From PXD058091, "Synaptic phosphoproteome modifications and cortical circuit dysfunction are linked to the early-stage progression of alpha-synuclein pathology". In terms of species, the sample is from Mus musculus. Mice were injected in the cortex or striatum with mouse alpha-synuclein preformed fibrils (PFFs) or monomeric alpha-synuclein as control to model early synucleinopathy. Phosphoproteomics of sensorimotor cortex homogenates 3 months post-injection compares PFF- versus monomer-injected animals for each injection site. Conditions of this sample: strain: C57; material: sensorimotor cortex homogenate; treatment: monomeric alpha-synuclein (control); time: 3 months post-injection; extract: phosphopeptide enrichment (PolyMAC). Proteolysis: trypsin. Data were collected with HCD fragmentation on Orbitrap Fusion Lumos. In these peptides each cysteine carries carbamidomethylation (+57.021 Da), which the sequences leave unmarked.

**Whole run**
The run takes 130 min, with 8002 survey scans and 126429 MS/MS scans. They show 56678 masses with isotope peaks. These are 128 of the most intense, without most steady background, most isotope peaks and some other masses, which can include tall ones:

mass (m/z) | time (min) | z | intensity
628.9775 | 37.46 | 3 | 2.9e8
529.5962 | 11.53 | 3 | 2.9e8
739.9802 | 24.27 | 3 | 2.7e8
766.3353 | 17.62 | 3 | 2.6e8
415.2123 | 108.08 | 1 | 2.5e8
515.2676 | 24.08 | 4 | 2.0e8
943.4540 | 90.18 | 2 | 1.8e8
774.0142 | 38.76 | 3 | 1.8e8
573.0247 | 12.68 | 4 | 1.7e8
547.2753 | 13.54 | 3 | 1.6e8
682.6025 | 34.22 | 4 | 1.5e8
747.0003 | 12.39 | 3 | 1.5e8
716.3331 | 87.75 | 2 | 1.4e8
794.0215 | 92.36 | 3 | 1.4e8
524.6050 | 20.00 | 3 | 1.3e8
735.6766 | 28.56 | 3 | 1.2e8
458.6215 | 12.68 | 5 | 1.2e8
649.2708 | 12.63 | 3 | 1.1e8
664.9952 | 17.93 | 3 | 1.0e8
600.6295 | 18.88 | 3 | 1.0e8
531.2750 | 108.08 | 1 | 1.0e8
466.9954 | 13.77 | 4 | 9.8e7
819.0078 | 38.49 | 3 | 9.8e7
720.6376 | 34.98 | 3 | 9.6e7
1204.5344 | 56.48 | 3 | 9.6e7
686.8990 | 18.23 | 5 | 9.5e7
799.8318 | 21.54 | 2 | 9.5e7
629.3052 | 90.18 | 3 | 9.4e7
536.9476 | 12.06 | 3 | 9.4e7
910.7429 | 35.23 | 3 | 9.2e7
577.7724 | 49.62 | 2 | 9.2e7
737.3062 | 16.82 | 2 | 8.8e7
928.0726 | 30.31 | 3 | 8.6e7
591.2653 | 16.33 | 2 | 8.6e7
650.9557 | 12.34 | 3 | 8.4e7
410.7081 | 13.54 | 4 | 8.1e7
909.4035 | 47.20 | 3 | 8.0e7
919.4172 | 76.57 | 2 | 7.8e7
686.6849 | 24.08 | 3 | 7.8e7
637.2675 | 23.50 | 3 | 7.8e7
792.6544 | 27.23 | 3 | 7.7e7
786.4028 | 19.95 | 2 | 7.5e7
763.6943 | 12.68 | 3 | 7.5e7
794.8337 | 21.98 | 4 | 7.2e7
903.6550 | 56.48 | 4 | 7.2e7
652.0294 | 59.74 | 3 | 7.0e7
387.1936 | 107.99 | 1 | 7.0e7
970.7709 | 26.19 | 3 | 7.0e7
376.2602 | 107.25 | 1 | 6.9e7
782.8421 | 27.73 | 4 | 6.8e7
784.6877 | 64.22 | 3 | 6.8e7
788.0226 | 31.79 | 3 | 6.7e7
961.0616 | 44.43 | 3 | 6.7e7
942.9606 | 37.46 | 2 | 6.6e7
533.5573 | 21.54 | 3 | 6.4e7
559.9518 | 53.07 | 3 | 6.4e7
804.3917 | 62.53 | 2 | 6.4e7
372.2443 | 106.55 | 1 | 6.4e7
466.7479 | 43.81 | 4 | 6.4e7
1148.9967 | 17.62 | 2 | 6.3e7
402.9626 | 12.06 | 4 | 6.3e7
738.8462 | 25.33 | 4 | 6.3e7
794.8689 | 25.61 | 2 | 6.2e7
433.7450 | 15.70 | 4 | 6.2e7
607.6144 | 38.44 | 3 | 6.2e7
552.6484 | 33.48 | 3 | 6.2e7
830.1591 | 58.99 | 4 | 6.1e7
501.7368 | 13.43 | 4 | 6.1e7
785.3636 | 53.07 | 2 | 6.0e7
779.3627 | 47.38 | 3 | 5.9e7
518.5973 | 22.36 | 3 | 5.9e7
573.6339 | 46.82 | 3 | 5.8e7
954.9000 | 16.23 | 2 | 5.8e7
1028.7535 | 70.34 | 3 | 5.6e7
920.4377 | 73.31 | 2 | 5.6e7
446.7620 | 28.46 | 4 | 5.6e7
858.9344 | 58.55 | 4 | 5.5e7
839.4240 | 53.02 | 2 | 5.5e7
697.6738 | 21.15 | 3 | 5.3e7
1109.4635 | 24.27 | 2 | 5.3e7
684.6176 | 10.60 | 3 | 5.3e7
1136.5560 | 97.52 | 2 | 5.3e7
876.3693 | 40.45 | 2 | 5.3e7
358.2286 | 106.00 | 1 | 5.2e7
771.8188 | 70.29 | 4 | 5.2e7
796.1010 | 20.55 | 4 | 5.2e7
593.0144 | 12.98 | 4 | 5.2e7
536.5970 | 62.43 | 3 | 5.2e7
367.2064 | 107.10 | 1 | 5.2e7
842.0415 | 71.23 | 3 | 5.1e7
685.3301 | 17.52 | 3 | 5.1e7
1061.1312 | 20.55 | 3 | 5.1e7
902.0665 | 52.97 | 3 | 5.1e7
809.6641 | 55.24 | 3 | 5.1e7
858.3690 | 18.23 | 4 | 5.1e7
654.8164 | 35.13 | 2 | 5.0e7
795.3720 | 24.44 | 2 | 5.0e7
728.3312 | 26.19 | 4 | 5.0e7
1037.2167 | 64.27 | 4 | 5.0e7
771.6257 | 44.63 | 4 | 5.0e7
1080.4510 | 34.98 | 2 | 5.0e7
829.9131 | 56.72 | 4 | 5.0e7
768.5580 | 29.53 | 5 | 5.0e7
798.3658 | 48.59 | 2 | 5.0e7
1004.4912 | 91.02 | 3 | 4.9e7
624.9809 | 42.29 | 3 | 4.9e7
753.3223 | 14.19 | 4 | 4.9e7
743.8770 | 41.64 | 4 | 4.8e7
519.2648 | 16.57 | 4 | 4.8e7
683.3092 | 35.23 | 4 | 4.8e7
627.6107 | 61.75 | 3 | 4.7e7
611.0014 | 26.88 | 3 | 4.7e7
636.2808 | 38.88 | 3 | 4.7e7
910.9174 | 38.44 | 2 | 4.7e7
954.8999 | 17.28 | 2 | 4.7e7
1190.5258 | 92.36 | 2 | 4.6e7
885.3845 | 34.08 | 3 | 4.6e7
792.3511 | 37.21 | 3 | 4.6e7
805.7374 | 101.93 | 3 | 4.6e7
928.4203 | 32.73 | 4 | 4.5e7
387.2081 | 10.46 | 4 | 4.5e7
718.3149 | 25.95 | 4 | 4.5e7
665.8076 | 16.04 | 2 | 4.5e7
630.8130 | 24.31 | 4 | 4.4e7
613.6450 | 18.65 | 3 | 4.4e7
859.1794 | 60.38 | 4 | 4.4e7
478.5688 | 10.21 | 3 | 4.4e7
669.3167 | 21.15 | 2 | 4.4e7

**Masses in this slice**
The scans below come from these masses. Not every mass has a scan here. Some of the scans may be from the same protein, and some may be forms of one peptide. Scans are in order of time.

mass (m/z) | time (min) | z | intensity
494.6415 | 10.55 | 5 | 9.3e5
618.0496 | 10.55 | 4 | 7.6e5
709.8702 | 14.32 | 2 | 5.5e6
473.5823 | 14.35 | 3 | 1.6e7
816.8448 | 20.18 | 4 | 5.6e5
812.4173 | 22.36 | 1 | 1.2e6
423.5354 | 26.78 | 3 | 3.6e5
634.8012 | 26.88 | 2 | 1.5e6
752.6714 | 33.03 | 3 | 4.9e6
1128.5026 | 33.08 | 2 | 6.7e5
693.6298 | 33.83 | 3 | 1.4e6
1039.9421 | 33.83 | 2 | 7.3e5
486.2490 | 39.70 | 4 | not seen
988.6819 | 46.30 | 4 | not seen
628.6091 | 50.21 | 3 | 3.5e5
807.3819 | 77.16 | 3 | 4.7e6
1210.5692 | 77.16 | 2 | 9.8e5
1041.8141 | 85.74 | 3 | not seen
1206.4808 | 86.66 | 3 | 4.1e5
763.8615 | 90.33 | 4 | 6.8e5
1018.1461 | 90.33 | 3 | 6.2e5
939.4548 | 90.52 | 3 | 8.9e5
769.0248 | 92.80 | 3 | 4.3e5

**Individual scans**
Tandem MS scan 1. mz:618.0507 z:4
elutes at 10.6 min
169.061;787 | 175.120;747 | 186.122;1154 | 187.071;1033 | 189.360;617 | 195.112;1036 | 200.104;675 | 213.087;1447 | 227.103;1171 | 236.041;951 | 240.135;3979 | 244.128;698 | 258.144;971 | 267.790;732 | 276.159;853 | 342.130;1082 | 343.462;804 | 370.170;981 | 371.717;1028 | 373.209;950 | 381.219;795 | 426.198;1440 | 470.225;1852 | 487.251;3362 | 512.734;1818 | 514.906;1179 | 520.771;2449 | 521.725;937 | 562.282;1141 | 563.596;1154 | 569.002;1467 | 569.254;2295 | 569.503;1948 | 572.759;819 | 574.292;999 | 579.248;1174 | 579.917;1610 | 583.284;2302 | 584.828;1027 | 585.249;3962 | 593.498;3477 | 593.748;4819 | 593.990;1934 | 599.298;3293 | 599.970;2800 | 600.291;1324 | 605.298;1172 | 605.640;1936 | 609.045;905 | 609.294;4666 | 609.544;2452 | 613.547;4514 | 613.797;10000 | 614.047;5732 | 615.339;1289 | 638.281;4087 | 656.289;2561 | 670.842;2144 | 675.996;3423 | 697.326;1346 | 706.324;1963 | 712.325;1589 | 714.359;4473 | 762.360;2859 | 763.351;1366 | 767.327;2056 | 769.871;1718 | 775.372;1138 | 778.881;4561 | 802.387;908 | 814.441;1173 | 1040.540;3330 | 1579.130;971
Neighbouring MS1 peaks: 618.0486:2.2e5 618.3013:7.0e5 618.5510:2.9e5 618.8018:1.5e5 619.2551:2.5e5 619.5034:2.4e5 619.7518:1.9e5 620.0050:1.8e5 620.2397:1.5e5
Peptide call: EGEKPDEKESGDKPEAQKPNEK, probability 99%
Assignments: {"276.159": "y2 +EK", "487.251": "y4 +PN", "244.128": "y4^2", "615.339": "y5 +K", "814.441": "y7 +AQ", "1040.540": "y9 +PE", "520.771": "y9^2", "584.828": "y10^2 +K", "670.842": "y12^2 +GD", "714.359": "y13^2 +S", "778.881": "y14^2 +E", "562.282": "y15^3 +K", "605.298": "y16^3 +E", "675.996": "y18^3 +PD", "187.071": "b2 +EG", "656.289": "b6", "258.144": "y2-H2O", "470.225": "y4-NH3", "769.871": "y14-H2O^2", "169.061": "b2-H2O", "426.198": "b4-H2O", "638.281": "b6-H2O", "767.327": "b7-H2O", "512.734": "b9-H2O^2", "585.249": "b11-NH3^2", "706.324": "b13-H2O^2", "613.547": "p-H2O^4", "613.797": "p-NH3^4", "200.104": "int. AQ", "213.087": "int. PD", "227.103": "int. PE", "342.130": "int. PDE", "614.047": "p-NH3^4 iso1"}

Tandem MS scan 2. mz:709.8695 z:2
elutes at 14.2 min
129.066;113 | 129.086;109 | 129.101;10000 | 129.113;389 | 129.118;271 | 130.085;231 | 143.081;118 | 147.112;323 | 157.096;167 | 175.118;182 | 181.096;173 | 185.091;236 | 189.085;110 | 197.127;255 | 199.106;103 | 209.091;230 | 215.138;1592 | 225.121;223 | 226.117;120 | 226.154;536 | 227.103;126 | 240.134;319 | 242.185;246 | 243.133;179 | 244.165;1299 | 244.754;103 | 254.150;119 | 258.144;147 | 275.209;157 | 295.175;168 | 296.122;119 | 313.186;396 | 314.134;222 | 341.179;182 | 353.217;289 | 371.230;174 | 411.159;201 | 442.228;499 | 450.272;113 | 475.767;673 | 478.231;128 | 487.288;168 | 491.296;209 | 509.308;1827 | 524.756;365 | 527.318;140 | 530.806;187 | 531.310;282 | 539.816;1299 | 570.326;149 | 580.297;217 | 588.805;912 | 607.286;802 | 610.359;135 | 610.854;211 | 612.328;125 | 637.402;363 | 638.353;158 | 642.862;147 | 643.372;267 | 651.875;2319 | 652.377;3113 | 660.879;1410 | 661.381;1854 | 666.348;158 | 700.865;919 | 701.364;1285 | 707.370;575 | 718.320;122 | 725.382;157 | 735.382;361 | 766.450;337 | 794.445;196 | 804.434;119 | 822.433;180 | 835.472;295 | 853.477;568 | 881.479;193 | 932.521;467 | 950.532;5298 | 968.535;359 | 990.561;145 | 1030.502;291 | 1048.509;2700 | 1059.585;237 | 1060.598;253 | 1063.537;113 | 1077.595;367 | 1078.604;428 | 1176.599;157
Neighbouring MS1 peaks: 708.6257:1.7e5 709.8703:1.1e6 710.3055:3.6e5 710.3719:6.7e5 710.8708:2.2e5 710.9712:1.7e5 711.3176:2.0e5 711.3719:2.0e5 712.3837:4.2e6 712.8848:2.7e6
Peptide call: EIKPSEKPVS(ph)PK, probability 99%
Assignments: {"147.112": "y1 +K", "244.165": "y2 +P", "411.159": "y3 +S(ph)", "607.286": "y5 +PV", "735.382": "y6 +K", "1048.509": "y9 +PSE", "524.756": "y9^2", "1176.599": "y10 +K", "588.805": "y10^2", "243.133": "b2 +EI", "371.230": "b3 +K", "129.101": "y1-H2O", "130.085": "y1-NH3", "226.154": "y2-H2O", "313.186": "y3-H3PO4", "509.308": "y5-H3PO4", "637.402": "y6-H3PO4", "766.450": "y7-H3PO4", "853.477": "y8-H3PO4", "950.532": "y9-H3PO4", "1030.502": "y9-H2O", "475.767": "y9-H3PO4^2", "539.816": "y10-H3PO4^2", "580.297": "y10-NH3^2", "225.121": "b2-H2O", "353.217": "b3-H2O", "450.272": "b4-H2O", "666.348": "b6-H2O", "794.445": "b7-H2O", "990.561": "b9-H2O", "1077.595": "b10-H3PO4", "215.138": "a2", "660.879": "p-H3PO4^2", "700.865": "p-H2O^2", "701.364": "p-NH3^2", "157.096": "int. PS-CO", "185.091": "int. PS", "197.127": "int. PV", "240.134": "int. EK-H2O", "242.185": "int. IK", "258.144": "int. EK", "296.122": "int. PSE-H2O", "314.134": "int. PSE", "442.228": "int. KPSE", "638.353": "int. PSEKPV", "661.381": "p-H3PO4^2 iso1", "1078.604": "b10-H3PO4 iso1"}

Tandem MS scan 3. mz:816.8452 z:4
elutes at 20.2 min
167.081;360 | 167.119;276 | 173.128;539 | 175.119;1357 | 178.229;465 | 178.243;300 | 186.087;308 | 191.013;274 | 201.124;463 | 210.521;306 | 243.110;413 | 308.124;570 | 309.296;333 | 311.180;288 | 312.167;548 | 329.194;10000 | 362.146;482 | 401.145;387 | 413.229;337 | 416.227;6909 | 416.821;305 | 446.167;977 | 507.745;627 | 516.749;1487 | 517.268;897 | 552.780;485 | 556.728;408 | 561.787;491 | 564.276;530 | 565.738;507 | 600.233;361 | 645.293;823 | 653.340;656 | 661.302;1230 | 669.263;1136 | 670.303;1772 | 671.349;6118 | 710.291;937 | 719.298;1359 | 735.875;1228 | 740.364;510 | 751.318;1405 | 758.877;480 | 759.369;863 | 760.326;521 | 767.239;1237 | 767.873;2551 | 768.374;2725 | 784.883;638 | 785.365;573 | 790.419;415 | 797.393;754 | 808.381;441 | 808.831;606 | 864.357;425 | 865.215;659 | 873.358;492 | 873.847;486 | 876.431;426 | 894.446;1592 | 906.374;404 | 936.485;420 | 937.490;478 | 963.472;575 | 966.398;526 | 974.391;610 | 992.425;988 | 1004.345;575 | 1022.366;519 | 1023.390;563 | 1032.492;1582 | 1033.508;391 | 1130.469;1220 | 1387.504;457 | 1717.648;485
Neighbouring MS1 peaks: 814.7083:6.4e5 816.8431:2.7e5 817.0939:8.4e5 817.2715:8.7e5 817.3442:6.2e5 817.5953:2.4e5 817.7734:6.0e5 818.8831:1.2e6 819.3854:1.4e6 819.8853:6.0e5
Peptide call: LSLQHTQQNADGQEDGESERNS(ph)DGSGDPGR, probability 45%; or LSLQHTQQNADGQEDGES(ph)ERNSDGSGDPGR, probability 45%
Localization is not certain.
Assignments under the best match: {"175.119": "y1 +R", "329.194": "y3 +PG", "645.293": "y7", "760.326": "y8 +D", "201.124": "b2 +LS", "936.485": "b8", "312.167": "y3-NH3", "751.318": "y15-H3PO4^2", "808.831": "y16-H3PO4^2", "873.358": "y17-H3PO4^2", "1023.390": "y20-H3PO4^2", "790.419": "b7-H2O", "1033.508": "b9-NH3", "552.780": "b10-NH3^2", "173.128": "a2", "937.490": "b8 iso1"}

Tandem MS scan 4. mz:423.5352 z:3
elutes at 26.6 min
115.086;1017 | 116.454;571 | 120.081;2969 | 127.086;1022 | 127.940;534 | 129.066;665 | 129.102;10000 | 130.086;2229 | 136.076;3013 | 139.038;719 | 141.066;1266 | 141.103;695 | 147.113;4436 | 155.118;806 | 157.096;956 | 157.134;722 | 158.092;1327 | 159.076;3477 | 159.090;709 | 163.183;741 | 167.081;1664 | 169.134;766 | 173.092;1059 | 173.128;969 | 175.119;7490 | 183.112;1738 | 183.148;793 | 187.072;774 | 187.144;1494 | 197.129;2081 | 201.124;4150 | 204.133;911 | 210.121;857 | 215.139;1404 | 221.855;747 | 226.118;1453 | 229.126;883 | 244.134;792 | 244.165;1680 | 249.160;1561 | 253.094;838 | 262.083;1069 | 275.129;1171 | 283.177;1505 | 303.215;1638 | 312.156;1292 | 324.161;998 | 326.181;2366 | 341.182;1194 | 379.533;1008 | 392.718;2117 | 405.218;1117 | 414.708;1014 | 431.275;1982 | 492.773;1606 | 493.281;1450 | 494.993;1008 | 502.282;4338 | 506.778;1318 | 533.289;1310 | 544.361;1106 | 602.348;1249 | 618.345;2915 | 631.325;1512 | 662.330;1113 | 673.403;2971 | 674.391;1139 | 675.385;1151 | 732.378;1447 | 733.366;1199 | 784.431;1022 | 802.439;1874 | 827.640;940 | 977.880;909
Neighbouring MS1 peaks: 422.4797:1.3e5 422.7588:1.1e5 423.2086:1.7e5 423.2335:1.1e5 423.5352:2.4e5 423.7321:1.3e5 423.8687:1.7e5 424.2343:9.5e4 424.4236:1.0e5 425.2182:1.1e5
Peptide call: DAS(ph)LEELQKR, probability 99%
Assignments: {"175.119": "y1 +R", "303.215": "y2 +K", "431.275": "y3 +Q", "544.361": "y4 +L", "673.403": "y5 +E", "802.439": "y6 +E", "187.072": "b2 +DA", "158.092": "y1-NH3", "784.431": "y6-H2O", "392.718": "y6-H2O^2", "159.076": "a2"}

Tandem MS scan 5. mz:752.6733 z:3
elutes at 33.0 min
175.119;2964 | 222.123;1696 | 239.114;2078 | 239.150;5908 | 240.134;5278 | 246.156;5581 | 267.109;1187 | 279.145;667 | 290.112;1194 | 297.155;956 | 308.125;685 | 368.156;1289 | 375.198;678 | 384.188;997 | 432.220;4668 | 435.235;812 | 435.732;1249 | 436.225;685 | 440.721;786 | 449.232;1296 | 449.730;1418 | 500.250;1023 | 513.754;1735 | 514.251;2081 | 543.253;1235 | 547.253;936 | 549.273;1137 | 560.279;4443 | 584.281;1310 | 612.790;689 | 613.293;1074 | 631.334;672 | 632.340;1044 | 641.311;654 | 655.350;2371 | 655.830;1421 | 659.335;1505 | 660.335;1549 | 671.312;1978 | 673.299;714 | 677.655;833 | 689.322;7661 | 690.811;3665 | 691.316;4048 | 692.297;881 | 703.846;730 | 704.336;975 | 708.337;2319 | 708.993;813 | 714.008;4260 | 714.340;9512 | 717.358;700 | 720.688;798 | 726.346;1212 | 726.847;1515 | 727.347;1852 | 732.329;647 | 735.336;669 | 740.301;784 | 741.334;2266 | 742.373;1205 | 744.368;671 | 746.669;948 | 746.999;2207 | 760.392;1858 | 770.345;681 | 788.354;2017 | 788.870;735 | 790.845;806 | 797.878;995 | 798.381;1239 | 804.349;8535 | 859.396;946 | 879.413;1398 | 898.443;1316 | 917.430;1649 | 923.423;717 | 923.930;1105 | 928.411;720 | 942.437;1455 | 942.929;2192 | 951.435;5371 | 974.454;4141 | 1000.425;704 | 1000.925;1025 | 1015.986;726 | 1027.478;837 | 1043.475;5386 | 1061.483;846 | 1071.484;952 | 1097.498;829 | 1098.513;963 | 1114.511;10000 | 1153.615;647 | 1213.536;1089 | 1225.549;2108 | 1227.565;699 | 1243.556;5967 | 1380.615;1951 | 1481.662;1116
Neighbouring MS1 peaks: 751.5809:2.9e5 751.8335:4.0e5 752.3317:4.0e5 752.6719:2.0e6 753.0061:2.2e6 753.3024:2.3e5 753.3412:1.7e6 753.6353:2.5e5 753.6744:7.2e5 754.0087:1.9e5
Peptide call: QKGSYLTHEAS(ph)GLDEQGEAR, probability 99%
Assignments: {"175.119": "y1 +R", "246.156": "y2 +A", "375.198": "y3 +E", "432.220": "y4 +G", "560.279": "y5 +Q", "689.322": "y6 +E", "804.349": "y7 +D", "917.430": "y8 +L", "974.454": "y9 +G", "1000.425": "y18^2", "543.253": "y5-NH3", "671.312": "y6-H2O", "1043.475": "y10-H3PO4", "1114.511": "y11-H3PO4", "1243.556": "y12-H3PO4", "1380.615": "y13-H3PO4", "690.811": "y13-H3PO4^2", "1481.662": "y14-H3PO4", "741.334": "y14-H3PO4^2", "797.878": "y15-H3PO4^2", "879.413": "y16-H3PO4^2", "951.435": "y18-H3PO4^2", "239.150": "b2-H2O", "240.134": "b2-NH3", "297.155": "b3-NH3", "384.188": "b4-NH3", "547.253": "b5-NH3", "660.335": "b6-NH3", "760.392": "b7-H2O", "898.443": "b8-NH3", "449.232": "b8-H2O^2", "1027.478": "b9-NH3", "513.754": "b9-H2O^2", "514.251": "b9-NH3^2", "1098.513": "b10-NH3", "549.273": "b10-H2O^2", "746.669": "p-H2O^3", "746.999": "p-NH3^3", "239.114": "int. TH", "267.109": "int. HE", "290.112": "int. GSY-H2O", "308.125": "int. GSY", "368.156": "int. THE", "449.730": "b8-H2O^2 iso1", "691.316": "y13-H3PO4^2 iso1", "798.381": "y15-H3PO4^2 iso1", "1000.925": "y18^2 iso1"}

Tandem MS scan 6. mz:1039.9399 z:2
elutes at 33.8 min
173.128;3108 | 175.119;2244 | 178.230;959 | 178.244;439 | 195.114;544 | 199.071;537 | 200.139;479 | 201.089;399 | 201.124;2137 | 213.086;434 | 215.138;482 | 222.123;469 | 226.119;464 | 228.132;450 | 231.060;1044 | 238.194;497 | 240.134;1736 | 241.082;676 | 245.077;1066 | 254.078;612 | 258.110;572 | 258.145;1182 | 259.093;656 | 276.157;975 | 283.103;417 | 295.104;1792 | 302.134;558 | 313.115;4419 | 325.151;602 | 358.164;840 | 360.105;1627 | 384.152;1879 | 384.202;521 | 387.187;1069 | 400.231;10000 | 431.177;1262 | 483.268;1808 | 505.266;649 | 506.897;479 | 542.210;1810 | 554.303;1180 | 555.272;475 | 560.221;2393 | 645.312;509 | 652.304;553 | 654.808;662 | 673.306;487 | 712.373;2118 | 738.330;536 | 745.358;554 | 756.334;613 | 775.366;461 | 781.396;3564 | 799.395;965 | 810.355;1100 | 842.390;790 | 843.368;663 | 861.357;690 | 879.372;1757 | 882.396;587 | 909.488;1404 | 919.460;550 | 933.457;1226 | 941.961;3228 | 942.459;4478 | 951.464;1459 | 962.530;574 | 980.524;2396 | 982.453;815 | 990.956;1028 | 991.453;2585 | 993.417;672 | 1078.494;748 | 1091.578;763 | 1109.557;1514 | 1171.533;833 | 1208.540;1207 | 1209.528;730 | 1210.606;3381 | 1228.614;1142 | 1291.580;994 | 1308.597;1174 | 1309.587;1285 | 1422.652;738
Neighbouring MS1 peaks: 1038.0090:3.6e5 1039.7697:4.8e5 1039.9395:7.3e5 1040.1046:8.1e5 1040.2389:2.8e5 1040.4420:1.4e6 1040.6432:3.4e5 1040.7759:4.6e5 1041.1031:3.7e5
Peptide call: SIDDEITEAKS(ph)GTAT(ph)PQR, probability 95%
Assignments: {"175.119": "y1 +R", "400.231": "y3 +PQ", "810.355": "y7", "201.124": "b2 +SI", "431.177": "b4 +DD", "560.221": "b5 +E", "673.306": "b6 +I", "483.268": "y4-H3PO4", "554.303": "y5-H3PO4", "712.373": "y7-H3PO4", "879.372": "y8-H3PO4", "1308.597": "y12-H3PO4", "654.808": "y12-H3PO4^2", "542.210": "b5-H2O", "173.128": "a2", "645.312": "a6", "990.956": "p-H3PO4^2", "302.134": "int. TEA", "358.164": "int. DEI", "360.105": "int. DDE"}

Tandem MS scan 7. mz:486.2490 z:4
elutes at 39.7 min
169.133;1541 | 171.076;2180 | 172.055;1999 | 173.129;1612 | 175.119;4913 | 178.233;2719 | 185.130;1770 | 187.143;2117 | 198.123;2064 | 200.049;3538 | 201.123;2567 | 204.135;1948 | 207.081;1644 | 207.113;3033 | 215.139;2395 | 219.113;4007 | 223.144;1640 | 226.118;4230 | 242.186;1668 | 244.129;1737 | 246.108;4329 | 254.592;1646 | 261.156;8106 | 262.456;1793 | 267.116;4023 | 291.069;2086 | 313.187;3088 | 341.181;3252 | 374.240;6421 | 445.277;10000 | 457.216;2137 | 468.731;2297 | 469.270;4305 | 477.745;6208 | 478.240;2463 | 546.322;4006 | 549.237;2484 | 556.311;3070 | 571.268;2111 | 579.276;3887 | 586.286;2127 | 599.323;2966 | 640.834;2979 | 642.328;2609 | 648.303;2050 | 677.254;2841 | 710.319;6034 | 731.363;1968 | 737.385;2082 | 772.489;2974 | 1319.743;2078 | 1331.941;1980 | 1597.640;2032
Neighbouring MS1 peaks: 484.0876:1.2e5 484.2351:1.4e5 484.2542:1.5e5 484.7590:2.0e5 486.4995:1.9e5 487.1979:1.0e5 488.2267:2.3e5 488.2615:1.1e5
Peptide call: SGTLKS(ph)PPKGFDTTAINK, probability 80%; or S(ph)GTLKSPPKGFDTTAINK, probability 5%; or something unlisted, probability 15%
Localization is not certain.
Assignments under the best match: {"261.156": "y2 +NK", "374.240": "y3 +I", "445.277": "y4 +A", "223.144": "y4^2", "546.322": "y5 +T", "246.108": "b3 +SGT", "648.303": "b12^2", "244.129": "y2-NH3", "341.181": "b4-H2O", "469.270": "b5-H2O", "556.311": "b6-H3PO4", "599.323": "b12-H3PO4^2", "642.328": "int. PPKGFD"}

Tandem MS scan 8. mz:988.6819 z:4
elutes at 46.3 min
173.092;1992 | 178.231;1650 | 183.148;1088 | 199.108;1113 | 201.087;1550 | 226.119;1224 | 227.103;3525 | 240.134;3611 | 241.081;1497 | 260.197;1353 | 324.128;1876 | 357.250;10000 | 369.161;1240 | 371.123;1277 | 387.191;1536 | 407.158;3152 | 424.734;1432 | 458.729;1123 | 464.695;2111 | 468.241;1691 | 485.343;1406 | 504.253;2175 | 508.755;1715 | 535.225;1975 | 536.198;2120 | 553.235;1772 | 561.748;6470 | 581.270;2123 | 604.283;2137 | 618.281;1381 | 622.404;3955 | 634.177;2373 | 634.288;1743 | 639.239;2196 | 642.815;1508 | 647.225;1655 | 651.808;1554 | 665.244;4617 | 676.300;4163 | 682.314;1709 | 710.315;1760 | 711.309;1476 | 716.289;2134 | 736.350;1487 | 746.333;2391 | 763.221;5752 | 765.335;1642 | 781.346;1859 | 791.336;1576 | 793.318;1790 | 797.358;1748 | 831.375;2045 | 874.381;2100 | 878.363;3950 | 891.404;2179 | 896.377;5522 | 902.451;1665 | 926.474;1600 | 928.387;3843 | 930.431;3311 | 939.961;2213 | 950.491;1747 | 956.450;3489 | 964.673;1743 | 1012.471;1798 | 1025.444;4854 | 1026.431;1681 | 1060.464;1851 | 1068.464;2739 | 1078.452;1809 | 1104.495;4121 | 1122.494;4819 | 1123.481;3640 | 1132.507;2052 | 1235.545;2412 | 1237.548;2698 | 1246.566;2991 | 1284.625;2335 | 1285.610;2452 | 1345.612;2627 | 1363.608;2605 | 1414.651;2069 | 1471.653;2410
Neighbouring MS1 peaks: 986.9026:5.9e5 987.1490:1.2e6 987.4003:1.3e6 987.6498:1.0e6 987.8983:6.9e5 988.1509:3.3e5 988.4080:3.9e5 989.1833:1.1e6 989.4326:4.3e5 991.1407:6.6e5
Peptide call: EKEDAHADPEIQPMKEDDGTFGEYS(ph)DAEDHKPLK, probability 85%; or something unlisted, probability 15%
Assignments: {"260.197": "y2 +LK", "357.250": "y3 +P", "485.343": "y4 +K", "622.404": "y5 +H", "387.191": "b3 +EKE", "710.315": "b6 +DAH", "781.346": "b7 +A", "896.377": "b8 +D", "561.748": "b10^2 +PE", "1235.545": "b11 +I", "618.281": "b11^2", "1363.608": "b12 +Q", "682.314": "b12^2", "1068.464": "b19^2", "746.333": "b20^3 +T", "424.734": "y7-H2O^2", "1284.625": "y11-H3PO4", "642.815": "y11-H3PO4^2", "928.387": "y16-H2O^2", "1471.653": "y25-NH3^2", "240.134": "b2-H2O", "878.363": "b8-H2O", "553.235": "b10-NH3^2", "1345.612": "b12-H2O", "324.128": "int. DAH", "716.289": "int. PMKEDD"}

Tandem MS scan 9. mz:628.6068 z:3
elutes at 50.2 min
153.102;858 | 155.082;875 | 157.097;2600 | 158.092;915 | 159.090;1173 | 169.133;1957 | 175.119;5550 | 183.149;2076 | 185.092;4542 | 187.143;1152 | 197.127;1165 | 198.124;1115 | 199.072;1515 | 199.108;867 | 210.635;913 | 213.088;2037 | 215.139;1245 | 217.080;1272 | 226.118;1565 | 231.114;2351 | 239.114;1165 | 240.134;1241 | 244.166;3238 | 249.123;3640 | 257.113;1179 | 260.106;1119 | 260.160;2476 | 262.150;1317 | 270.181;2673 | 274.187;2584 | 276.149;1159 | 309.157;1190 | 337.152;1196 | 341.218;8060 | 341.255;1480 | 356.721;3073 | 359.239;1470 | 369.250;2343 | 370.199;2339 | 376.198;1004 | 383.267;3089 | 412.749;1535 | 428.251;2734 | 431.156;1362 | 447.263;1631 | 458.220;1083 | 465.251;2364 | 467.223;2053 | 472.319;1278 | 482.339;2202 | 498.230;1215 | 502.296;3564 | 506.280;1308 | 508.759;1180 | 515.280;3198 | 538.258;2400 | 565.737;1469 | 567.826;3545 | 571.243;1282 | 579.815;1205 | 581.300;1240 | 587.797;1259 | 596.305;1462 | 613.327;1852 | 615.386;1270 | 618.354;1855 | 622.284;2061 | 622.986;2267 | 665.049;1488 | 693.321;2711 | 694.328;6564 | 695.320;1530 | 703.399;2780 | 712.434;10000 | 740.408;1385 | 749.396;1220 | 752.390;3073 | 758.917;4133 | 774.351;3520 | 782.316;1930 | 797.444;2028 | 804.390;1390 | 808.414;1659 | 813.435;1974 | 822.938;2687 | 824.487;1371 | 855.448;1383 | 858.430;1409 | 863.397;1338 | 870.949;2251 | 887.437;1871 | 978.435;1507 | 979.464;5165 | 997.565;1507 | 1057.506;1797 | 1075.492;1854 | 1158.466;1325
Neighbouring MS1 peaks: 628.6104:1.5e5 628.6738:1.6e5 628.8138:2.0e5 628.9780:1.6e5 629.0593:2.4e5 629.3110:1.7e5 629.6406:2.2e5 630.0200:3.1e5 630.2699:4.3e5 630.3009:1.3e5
Peptide call: SPSDLS(ph)PES(ph)PVLSSPPK, probability 75%; or SPS(ph)DLSPES(ph)PVLSSPPK, probability 5%; or something unlisted, probability 20%
Localization is not certain.
Assignments under the best match: {"244.166": "y2 +PK", "341.218": "y3 +P", "428.251": "y4 +S", "515.280": "y5 +S", "824.487": "y8 +PVL", "412.749": "y8^2", "185.092": "b2 +SP", "447.263": "y9-H3PO4^2", "1158.466": "b11-H3PO4", "157.097": "a2"}

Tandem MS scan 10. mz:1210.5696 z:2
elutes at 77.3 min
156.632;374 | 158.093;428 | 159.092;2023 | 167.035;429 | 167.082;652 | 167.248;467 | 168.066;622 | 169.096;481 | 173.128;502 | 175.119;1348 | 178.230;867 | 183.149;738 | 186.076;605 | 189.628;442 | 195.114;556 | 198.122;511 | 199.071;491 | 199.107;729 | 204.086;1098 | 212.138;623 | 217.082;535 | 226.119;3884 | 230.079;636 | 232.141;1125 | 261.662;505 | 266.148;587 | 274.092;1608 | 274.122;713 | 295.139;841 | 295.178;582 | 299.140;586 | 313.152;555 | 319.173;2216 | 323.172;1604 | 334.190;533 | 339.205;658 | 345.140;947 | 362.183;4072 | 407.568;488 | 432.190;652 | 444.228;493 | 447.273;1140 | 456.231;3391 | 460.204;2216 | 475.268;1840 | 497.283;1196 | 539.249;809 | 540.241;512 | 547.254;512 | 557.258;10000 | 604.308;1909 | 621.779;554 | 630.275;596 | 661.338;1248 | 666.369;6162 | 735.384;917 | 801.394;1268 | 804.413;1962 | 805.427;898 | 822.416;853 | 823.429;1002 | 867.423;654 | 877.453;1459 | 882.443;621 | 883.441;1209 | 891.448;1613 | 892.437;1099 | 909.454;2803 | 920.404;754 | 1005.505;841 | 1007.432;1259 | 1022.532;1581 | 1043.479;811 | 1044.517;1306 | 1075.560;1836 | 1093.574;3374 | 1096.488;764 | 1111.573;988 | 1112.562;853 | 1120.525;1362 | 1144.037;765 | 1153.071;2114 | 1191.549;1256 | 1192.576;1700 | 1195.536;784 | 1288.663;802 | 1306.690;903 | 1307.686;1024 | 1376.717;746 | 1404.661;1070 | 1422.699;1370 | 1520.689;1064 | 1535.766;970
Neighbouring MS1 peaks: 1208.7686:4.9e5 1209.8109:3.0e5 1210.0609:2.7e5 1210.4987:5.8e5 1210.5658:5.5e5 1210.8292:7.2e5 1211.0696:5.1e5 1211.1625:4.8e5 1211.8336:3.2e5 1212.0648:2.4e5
Peptide call: LSWGTENLDNVALSSS(ph)PIHSGR, probability 98%
Assignments: {"175.119": "y1 +R", "232.141": "y2 +G", "319.173": "y3 +S", "456.231": "y4 +H", "666.369": "y6 +PI", "920.404": "y8 +SS(ph)", "1007.432": "y9 +S", "1120.525": "y10 +L", "1191.549": "y11 +A", "1404.661": "y13 +NV", "444.228": "b4", "158.093": "y1-NH3", "735.384": "y7-H3PO4", "822.416": "y8-H3PO4", "909.454": "y9-H3PO4", "1022.532": "y10-H3PO4", "1093.574": "y11-H3PO4", "1306.690": "y13-H3PO4", "883.441": "b8-H2O", "173.128": "a2", "345.140": "int. TEN", "432.190": "int. SWGT", "159.092": "imm W", "1307.686": "y13-H3PO4 iso1"}

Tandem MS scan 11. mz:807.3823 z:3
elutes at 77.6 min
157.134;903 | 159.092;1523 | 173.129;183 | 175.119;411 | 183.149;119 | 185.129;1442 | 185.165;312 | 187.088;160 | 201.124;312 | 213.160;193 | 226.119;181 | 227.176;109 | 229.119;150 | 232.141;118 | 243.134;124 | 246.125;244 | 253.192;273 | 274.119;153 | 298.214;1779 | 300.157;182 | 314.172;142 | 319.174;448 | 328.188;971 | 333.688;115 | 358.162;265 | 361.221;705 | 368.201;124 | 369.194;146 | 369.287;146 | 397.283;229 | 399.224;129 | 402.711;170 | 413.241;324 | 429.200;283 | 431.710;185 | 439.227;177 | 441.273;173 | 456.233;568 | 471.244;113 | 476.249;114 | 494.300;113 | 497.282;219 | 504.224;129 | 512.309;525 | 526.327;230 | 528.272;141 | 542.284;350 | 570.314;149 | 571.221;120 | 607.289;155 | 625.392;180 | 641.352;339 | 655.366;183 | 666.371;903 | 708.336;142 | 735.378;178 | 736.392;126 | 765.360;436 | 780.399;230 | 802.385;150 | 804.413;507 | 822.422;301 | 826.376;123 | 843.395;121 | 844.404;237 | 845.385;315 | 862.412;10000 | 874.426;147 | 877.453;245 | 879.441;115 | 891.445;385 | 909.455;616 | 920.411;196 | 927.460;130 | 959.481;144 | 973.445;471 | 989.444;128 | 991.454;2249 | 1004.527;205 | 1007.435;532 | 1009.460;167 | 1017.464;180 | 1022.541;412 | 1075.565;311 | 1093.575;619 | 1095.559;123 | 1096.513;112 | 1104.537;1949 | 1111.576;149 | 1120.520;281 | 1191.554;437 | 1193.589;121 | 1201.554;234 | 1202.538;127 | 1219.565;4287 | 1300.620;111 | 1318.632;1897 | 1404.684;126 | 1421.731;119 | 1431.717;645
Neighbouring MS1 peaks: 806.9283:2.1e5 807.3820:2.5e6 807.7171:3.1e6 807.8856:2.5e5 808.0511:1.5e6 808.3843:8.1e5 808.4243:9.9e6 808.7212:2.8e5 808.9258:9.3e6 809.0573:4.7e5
Same neutral mass as scan 10, at another charge and at about the same time. Recurring here: scan 10's y2, y3, y4, y6, y8, y9, y10 and y11.
Peptide call: LSWGTENLDNVALSSS(ph)PIHSGR, probability 95%
Assignments: {"175.119": "y1 +R", "232.141": "y2 +G", "319.174": "y3 +S", "456.233": "y4 +H", "666.371": "y6 +PI", "333.688": "y6^2", "920.411": "y8 +SS(ph)", "1007.435": "y9 +S", "504.224": "y9^2", "1120.520": "y10 +L", "1191.554": "y11 +A", "1017.464": "y19^2", "201.124": "b2 +LS", "1300.620": "b12", "368.201": "y7-H3PO4^2", "822.422": "y8-H3PO4", "909.455": "y9-H3PO4", "1022.541": "y10-H3PO4", "1093.575": "y11-H3PO4", "1421.731": "y14-H3PO4", "369.194": "b3-H2O", "173.129": "a2", "159.092": "imm W"}

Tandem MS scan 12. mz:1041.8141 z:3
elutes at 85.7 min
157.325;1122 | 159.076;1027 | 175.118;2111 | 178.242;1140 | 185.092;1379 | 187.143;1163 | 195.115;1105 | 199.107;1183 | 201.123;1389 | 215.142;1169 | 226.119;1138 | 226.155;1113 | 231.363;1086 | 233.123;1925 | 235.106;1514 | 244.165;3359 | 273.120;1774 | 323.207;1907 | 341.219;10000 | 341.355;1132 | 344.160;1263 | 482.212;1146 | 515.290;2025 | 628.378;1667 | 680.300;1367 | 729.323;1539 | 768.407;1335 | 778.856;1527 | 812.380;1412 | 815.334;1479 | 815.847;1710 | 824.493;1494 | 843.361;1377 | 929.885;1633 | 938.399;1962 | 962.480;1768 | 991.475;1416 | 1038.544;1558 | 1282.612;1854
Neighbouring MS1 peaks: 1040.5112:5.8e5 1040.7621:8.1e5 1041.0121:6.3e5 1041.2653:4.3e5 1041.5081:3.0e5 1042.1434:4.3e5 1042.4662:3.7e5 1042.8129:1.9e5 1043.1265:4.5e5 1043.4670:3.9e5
Peptide call: ASGQSFEVILKS(ph)PSDLS(ph)PES(ph)PVLSSPPK, probability 45%; or ASGQSFEVILKSPS(ph)DLS(ph)PES(ph)PVLSSPPK, probability 10%; or ASGQS(ph)FEVILKSPSDLS(ph)PES(ph)PVLSSPPK, probability 10%; or ASGQSFEVILKS(ph)PS(ph)DLSPES(ph)PVLSSPPK, probability 5%; or something unlisted, probability 30%
Localization is not certain.
Assignments under the best match: {"244.165": "y2 +PK", "341.219": "y3 +P", "515.290": "y5 +SS", "628.378": "y6 +L", "824.493": "y8 +PV", "991.475": "y9 +S(ph)", "159.076": "b2 +AS", "344.160": "b4 +GQ", "226.155": "y2-H2O", "323.207": "y3-H2O", "273.120": "int. SGQ"}

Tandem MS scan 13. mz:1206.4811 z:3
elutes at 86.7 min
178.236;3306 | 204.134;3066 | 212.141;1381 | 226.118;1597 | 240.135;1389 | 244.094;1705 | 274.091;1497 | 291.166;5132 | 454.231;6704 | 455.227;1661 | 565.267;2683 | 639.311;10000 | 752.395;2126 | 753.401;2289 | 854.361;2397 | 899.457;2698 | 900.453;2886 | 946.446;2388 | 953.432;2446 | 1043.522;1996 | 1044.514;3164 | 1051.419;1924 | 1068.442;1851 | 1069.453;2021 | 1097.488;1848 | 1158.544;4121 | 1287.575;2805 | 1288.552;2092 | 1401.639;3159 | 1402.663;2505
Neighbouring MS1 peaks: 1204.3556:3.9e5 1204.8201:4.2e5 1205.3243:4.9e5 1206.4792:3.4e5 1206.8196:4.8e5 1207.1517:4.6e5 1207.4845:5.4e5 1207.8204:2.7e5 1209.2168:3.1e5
Peptide call: KEDS(ph)DDS(ph)LVDYGEGVN(deam)GQFNEDGSFIGQYSGK, probability 55%; or KEDS(ph)DDS(ph)LVDYGEGVNGQFNEDGSFIGQYSGK isolated at M+1, probability 10%; or KEDSDDS(ph)LVDY(ph)GEGVNGQFNEDGSFIGQYSGK isolated at M+1, probability 10%; or KEDS(ph)DDSLVDY(ph)GEGVNGQFNEDGSFIGQYSGK isolated at M+1, probability 5%; or something unlisted, probability 20%
Assignments under the best match: {"204.134": "y2 +GK", "291.166": "y3 +S", "454.231": "y4 +Y", "639.311": "y6 +GQ", "752.395": "y7 +I", "899.457": "y8 +F", "1043.522": "y10 +GS", "1158.544": "y11 +D", "1287.575": "y12 +E", "1401.639": "y13 +N", "565.267": "y5-NH3", "240.135": "b2-H2O", "1051.419": "b9-H3PO4", "244.094": "int. NE", "900.453": "y8 iso1"}

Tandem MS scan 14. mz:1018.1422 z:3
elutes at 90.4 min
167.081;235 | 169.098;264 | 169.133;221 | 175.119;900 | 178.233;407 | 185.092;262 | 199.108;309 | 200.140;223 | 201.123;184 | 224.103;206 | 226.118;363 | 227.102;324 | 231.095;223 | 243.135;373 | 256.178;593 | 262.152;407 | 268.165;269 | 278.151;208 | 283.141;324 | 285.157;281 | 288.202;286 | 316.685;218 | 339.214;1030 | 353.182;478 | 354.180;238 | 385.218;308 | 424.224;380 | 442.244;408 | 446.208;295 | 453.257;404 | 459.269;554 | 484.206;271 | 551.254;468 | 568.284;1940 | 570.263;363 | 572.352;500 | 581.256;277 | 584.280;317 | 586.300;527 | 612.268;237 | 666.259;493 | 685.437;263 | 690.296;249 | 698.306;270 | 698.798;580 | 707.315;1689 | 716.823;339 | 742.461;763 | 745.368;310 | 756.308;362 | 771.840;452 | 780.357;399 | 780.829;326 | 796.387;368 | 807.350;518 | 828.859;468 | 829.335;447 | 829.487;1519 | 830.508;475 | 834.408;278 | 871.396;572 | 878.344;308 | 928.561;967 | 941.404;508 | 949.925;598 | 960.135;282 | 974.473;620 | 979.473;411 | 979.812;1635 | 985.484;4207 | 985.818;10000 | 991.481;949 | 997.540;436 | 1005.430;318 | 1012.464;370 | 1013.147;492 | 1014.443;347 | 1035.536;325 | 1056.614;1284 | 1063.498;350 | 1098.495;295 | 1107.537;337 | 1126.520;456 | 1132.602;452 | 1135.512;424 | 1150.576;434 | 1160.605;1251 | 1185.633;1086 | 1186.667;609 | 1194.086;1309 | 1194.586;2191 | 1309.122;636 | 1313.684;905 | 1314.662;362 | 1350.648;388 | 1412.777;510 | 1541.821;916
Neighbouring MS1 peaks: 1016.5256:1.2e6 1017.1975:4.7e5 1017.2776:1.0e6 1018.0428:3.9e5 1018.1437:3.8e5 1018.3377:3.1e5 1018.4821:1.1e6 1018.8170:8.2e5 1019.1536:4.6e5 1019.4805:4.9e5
Peptide call: RVT(ph)NDARENEMDENLEQVSGIIGNLR, probability 99%
Assignments: {"175.119": "y1 +R", "288.202": "y2 +L", "459.269": "y4 +GN", "572.352": "y5 +I", "685.437": "y6 +I", "742.461": "y7 +G", "829.487": "y8 +S", "928.561": "y9 +V", "1056.614": "y10 +Q", "1412.777": "y13 +NLE", "1541.821": "y14 +E", "1194.086": "y21^2", "256.178": "b2 +RV", "666.259": "b5 +T(ph)ND", "698.798": "b11^2", "756.308": "b12^2 +D", "385.218": "y3-NH3", "442.244": "y4-NH3", "339.214": "b3-H3PO4", "453.257": "b4-H3PO4", "568.284": "b5-H3PO4", "1005.430": "b8-NH3", "584.280": "b10-H3PO4^2", "707.315": "b12-H3PO4^2", "771.840": "b13-H3PO4^2", "828.859": "b14-H3PO4^2", "949.925": "b16-H3PO4^2", "1063.498": "b18-H3PO4^2", "1135.512": "b20-H3PO4^2", "985.484": "p-H3PO4^3", "1012.464": "p-NH3^3", "285.157": "int. IGN", "985.818": "p-H3PO4^3 iso1", "1194.586": "y21^2 iso1"}

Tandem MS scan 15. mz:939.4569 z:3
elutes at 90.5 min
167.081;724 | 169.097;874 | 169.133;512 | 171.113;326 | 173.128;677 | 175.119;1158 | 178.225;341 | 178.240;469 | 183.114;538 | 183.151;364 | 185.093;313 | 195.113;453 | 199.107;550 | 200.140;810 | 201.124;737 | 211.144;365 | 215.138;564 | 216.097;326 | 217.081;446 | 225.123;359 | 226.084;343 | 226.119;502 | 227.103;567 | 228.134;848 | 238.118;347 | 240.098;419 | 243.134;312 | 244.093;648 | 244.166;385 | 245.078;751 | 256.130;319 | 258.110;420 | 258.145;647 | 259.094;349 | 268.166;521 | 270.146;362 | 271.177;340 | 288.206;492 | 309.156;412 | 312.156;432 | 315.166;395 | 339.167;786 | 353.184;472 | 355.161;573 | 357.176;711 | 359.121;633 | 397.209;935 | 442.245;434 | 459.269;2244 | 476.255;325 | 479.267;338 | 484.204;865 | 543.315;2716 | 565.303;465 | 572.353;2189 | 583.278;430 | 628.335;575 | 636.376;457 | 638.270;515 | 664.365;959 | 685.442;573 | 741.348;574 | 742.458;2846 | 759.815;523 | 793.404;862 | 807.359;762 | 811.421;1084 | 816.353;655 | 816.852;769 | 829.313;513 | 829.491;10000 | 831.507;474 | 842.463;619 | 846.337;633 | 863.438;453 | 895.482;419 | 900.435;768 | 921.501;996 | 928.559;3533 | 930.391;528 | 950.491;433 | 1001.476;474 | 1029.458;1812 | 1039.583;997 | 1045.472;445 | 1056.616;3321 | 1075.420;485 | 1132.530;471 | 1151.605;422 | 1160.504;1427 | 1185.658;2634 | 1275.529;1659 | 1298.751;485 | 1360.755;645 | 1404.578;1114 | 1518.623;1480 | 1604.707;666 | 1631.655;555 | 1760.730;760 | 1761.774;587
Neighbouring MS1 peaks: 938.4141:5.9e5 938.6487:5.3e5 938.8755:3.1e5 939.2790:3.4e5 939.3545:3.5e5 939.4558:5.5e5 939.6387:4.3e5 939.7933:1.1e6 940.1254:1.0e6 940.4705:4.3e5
Relative to scan 14, this peptide measures about 236.06 Da lighter. The peaks in common include that scan's y2, y4, y5, y6, y7, y8, y9 and y10. Shifted by that mass, divided by the ion's charge: scan 14's b12^2 to 638.270 (b11^2 here).
Peptide call: VTNDARENEMDENLEQVSGIIGNLR, probability 99%
Assignments: {"175.119": "y1 +R", "288.206": "y2 +L", "459.269": "y4 +GN", "572.353": "y5 +I", "685.442": "y6 +I", "742.458": "y7 +G", "829.491": "y8 +S", "928.559": "y9 +V", "1056.616": "y10 +Q", "1185.658": "y11 +E", "1298.751": "y12 +L", "201.124": "b2 +VT", "315.166": "b3 +N", "1029.458": "b9", "1160.504": "b10 +M", "1275.529": "b11 +D", "638.270": "b11^2", "1404.578": "b12 +E", "1518.623": "b13 +N", "759.815": "b13^2", "816.353": "b14^2 +L", "1760.730": "b15 +E", "271.177": "y2-NH3", "442.245": "y4-NH3", "1039.583": "y10-NH3", "183.114": "b2-H2O", "484.204": "b5-NH3", "807.359": "b14-H2O^2", "173.128": "a2", "171.113": "int. GI", "200.140": "int. NL-CO", "215.138": "int. LE-CO", "216.097": "int. TN", "217.081": "int. DE-CO", "225.123": "int. LE-H2O", "226.084": "int. EN-H2O", "228.134": "int. NL", "240.098": "int. EQ-H2O", "243.134": "int. LE", "244.093": "int. EN", "245.078": "int. DE", "258.110": "int. EQ", "258.145": "int. SGI", "339.167": "int. ENL-H2O", "357.176": "int. ENL", "359.121": "int. DEN", "816.852": "b14^2 iso1"}

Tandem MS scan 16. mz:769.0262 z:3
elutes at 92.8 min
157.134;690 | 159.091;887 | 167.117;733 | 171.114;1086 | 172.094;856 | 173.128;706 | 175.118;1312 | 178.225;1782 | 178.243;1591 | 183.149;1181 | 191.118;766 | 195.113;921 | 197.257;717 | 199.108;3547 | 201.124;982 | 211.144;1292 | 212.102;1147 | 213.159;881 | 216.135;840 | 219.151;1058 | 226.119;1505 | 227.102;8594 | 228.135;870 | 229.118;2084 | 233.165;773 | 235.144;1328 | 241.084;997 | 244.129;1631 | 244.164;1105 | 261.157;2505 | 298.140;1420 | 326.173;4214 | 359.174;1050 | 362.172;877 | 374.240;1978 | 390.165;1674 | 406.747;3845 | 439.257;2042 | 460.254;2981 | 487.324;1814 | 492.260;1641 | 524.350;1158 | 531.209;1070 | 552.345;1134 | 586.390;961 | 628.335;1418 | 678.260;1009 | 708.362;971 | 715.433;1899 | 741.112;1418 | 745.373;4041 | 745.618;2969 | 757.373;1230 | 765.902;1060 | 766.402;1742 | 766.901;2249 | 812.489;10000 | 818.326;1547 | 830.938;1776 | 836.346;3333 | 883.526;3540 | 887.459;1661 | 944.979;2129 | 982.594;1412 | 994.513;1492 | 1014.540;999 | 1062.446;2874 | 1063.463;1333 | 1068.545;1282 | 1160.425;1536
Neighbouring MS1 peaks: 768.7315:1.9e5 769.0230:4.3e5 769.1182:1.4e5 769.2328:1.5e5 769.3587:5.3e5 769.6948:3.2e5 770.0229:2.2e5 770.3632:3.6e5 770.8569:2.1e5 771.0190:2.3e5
Peptide call: T(ph)WTFCGTPEYVAPEVILNK, probability 60%; or TWTFCGT(ph)PEYVAPEVILNK, probability 20%; or TWT(ph)FCGTPEYVAPEVILNK, probability 15%
Localization is not certain.
Assignments under the best match: {"261.157": "y2 +NK", "374.240": "y3 +L", "487.324": "y4 +I", "244.164": "y4^2", "586.390": "y5 +V", "715.433": "y6 +E", "812.489": "y7 +P", "406.747": "y7^2", "883.526": "y8 +A", "982.594": "y9 +V", "244.129": "y2-NH3", "836.346": "b7-H3PO4", "1062.446": "b9-H3PO4", "298.140": "int. APE", "326.173": "int. PEV", "390.165": "int. PEY", "439.257": "int. PEVI", "159.091": "imm W"}

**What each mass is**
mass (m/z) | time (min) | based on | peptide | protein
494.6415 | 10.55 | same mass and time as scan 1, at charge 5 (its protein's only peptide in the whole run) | EGEKPDEKESGDKPEAQKPNEK | Hyou1 (rests on one peptide)
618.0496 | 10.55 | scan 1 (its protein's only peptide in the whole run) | EGEKPDEKESGDKPEAQKPNEK | Hyou1 (rests on one peptide)
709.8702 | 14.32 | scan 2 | EIKPSEKPVS(ph)PK | Arhgef7
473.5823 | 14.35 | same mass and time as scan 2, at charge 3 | EIKPSEKPVS(ph)PK | Arhgef7
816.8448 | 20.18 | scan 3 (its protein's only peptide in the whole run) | LSLQHTQQNADGQEDGESERNS(ph)DGSGDPGR (site uncertain) | Nos1ap (rests on one peptide)
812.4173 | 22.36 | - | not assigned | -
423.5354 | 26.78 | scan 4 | DAS(ph)LEELQKR | Stmn3
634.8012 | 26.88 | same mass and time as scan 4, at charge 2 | DAS(ph)LEELQKR | Stmn3
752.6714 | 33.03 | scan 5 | QKGSYLTHEAS(ph)GLDEQGEAR | Cadm4
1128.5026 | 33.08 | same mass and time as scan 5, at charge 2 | QKGSYLTHEAS(ph)GLDEQGEAR | Cadm4
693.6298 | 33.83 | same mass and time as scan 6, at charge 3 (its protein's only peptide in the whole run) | SIDDEITEAKS(ph)GTAT(ph)PQR | Prkaa1 (rests on one peptide)
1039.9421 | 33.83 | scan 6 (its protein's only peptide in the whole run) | SIDDEITEAKS(ph)GTAT(ph)PQR | Prkaa1 (rests on one peptide)
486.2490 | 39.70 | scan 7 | SGTLKS(ph)PPKGFDTTAINK (site uncertain) | Arhgef7
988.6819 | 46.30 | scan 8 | EKEDAHADPEIQPMKEDDGTFGEYS(ph)DAEDHKPLK | Nrcam
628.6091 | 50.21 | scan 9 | SPSDLS(ph)PES(ph)PVLSSPPK (uncertain) | Stmn3, if the peptide is right
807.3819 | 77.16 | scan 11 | LSWGTENLDNVALSSS(ph)PIHSGR | Ank2
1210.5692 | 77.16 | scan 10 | LSWGTENLDNVALSSS(ph)PIHSGR | Ank2
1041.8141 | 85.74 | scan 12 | ASGQSFEVILKS(ph)PSDLS(ph)PES(ph)PVLSSPPK (only a guess) | Stmn3, if the peptide is right
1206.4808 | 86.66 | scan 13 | KEDS(ph)DDS(ph)LVDYGEGVN(deam)GQFNEDGSFIGQYSGK (modification uncertain) | Nrcam
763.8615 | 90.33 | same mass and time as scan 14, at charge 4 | RVT(ph)NDARENEMDENLEQVSGIIGNLR | Snap25
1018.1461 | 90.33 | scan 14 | RVT(ph)NDARENEMDENLEQVSGIIGNLR | Snap25
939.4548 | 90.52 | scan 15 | VTNDARENEMDENLEQVSGIIGNLR | Snap25
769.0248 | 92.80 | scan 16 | T(ph)WTFCGTPEYVAPEVILNK (site uncertain) | Prkg2

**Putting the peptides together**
- Scans 2 and 7: 2 peptides of Rho guanine nucleotide exchange factor 7 (Arhgef7, Q9ES28). These scans cover residues 219-248 of its 862 residues.
- Scans 8 and 13: 2 peptides of Neuronal cell adhesion molecule (Nrcam, Q810U4). These scans cover residues 1154-1187 and 1200-1231 of its 1256 residues.
- Scans 14 and 15: 2 peptides of Synaptosomal-associated protein 25 (Snap25, P60879). These scans cover residues 136-161 of its 206 residues.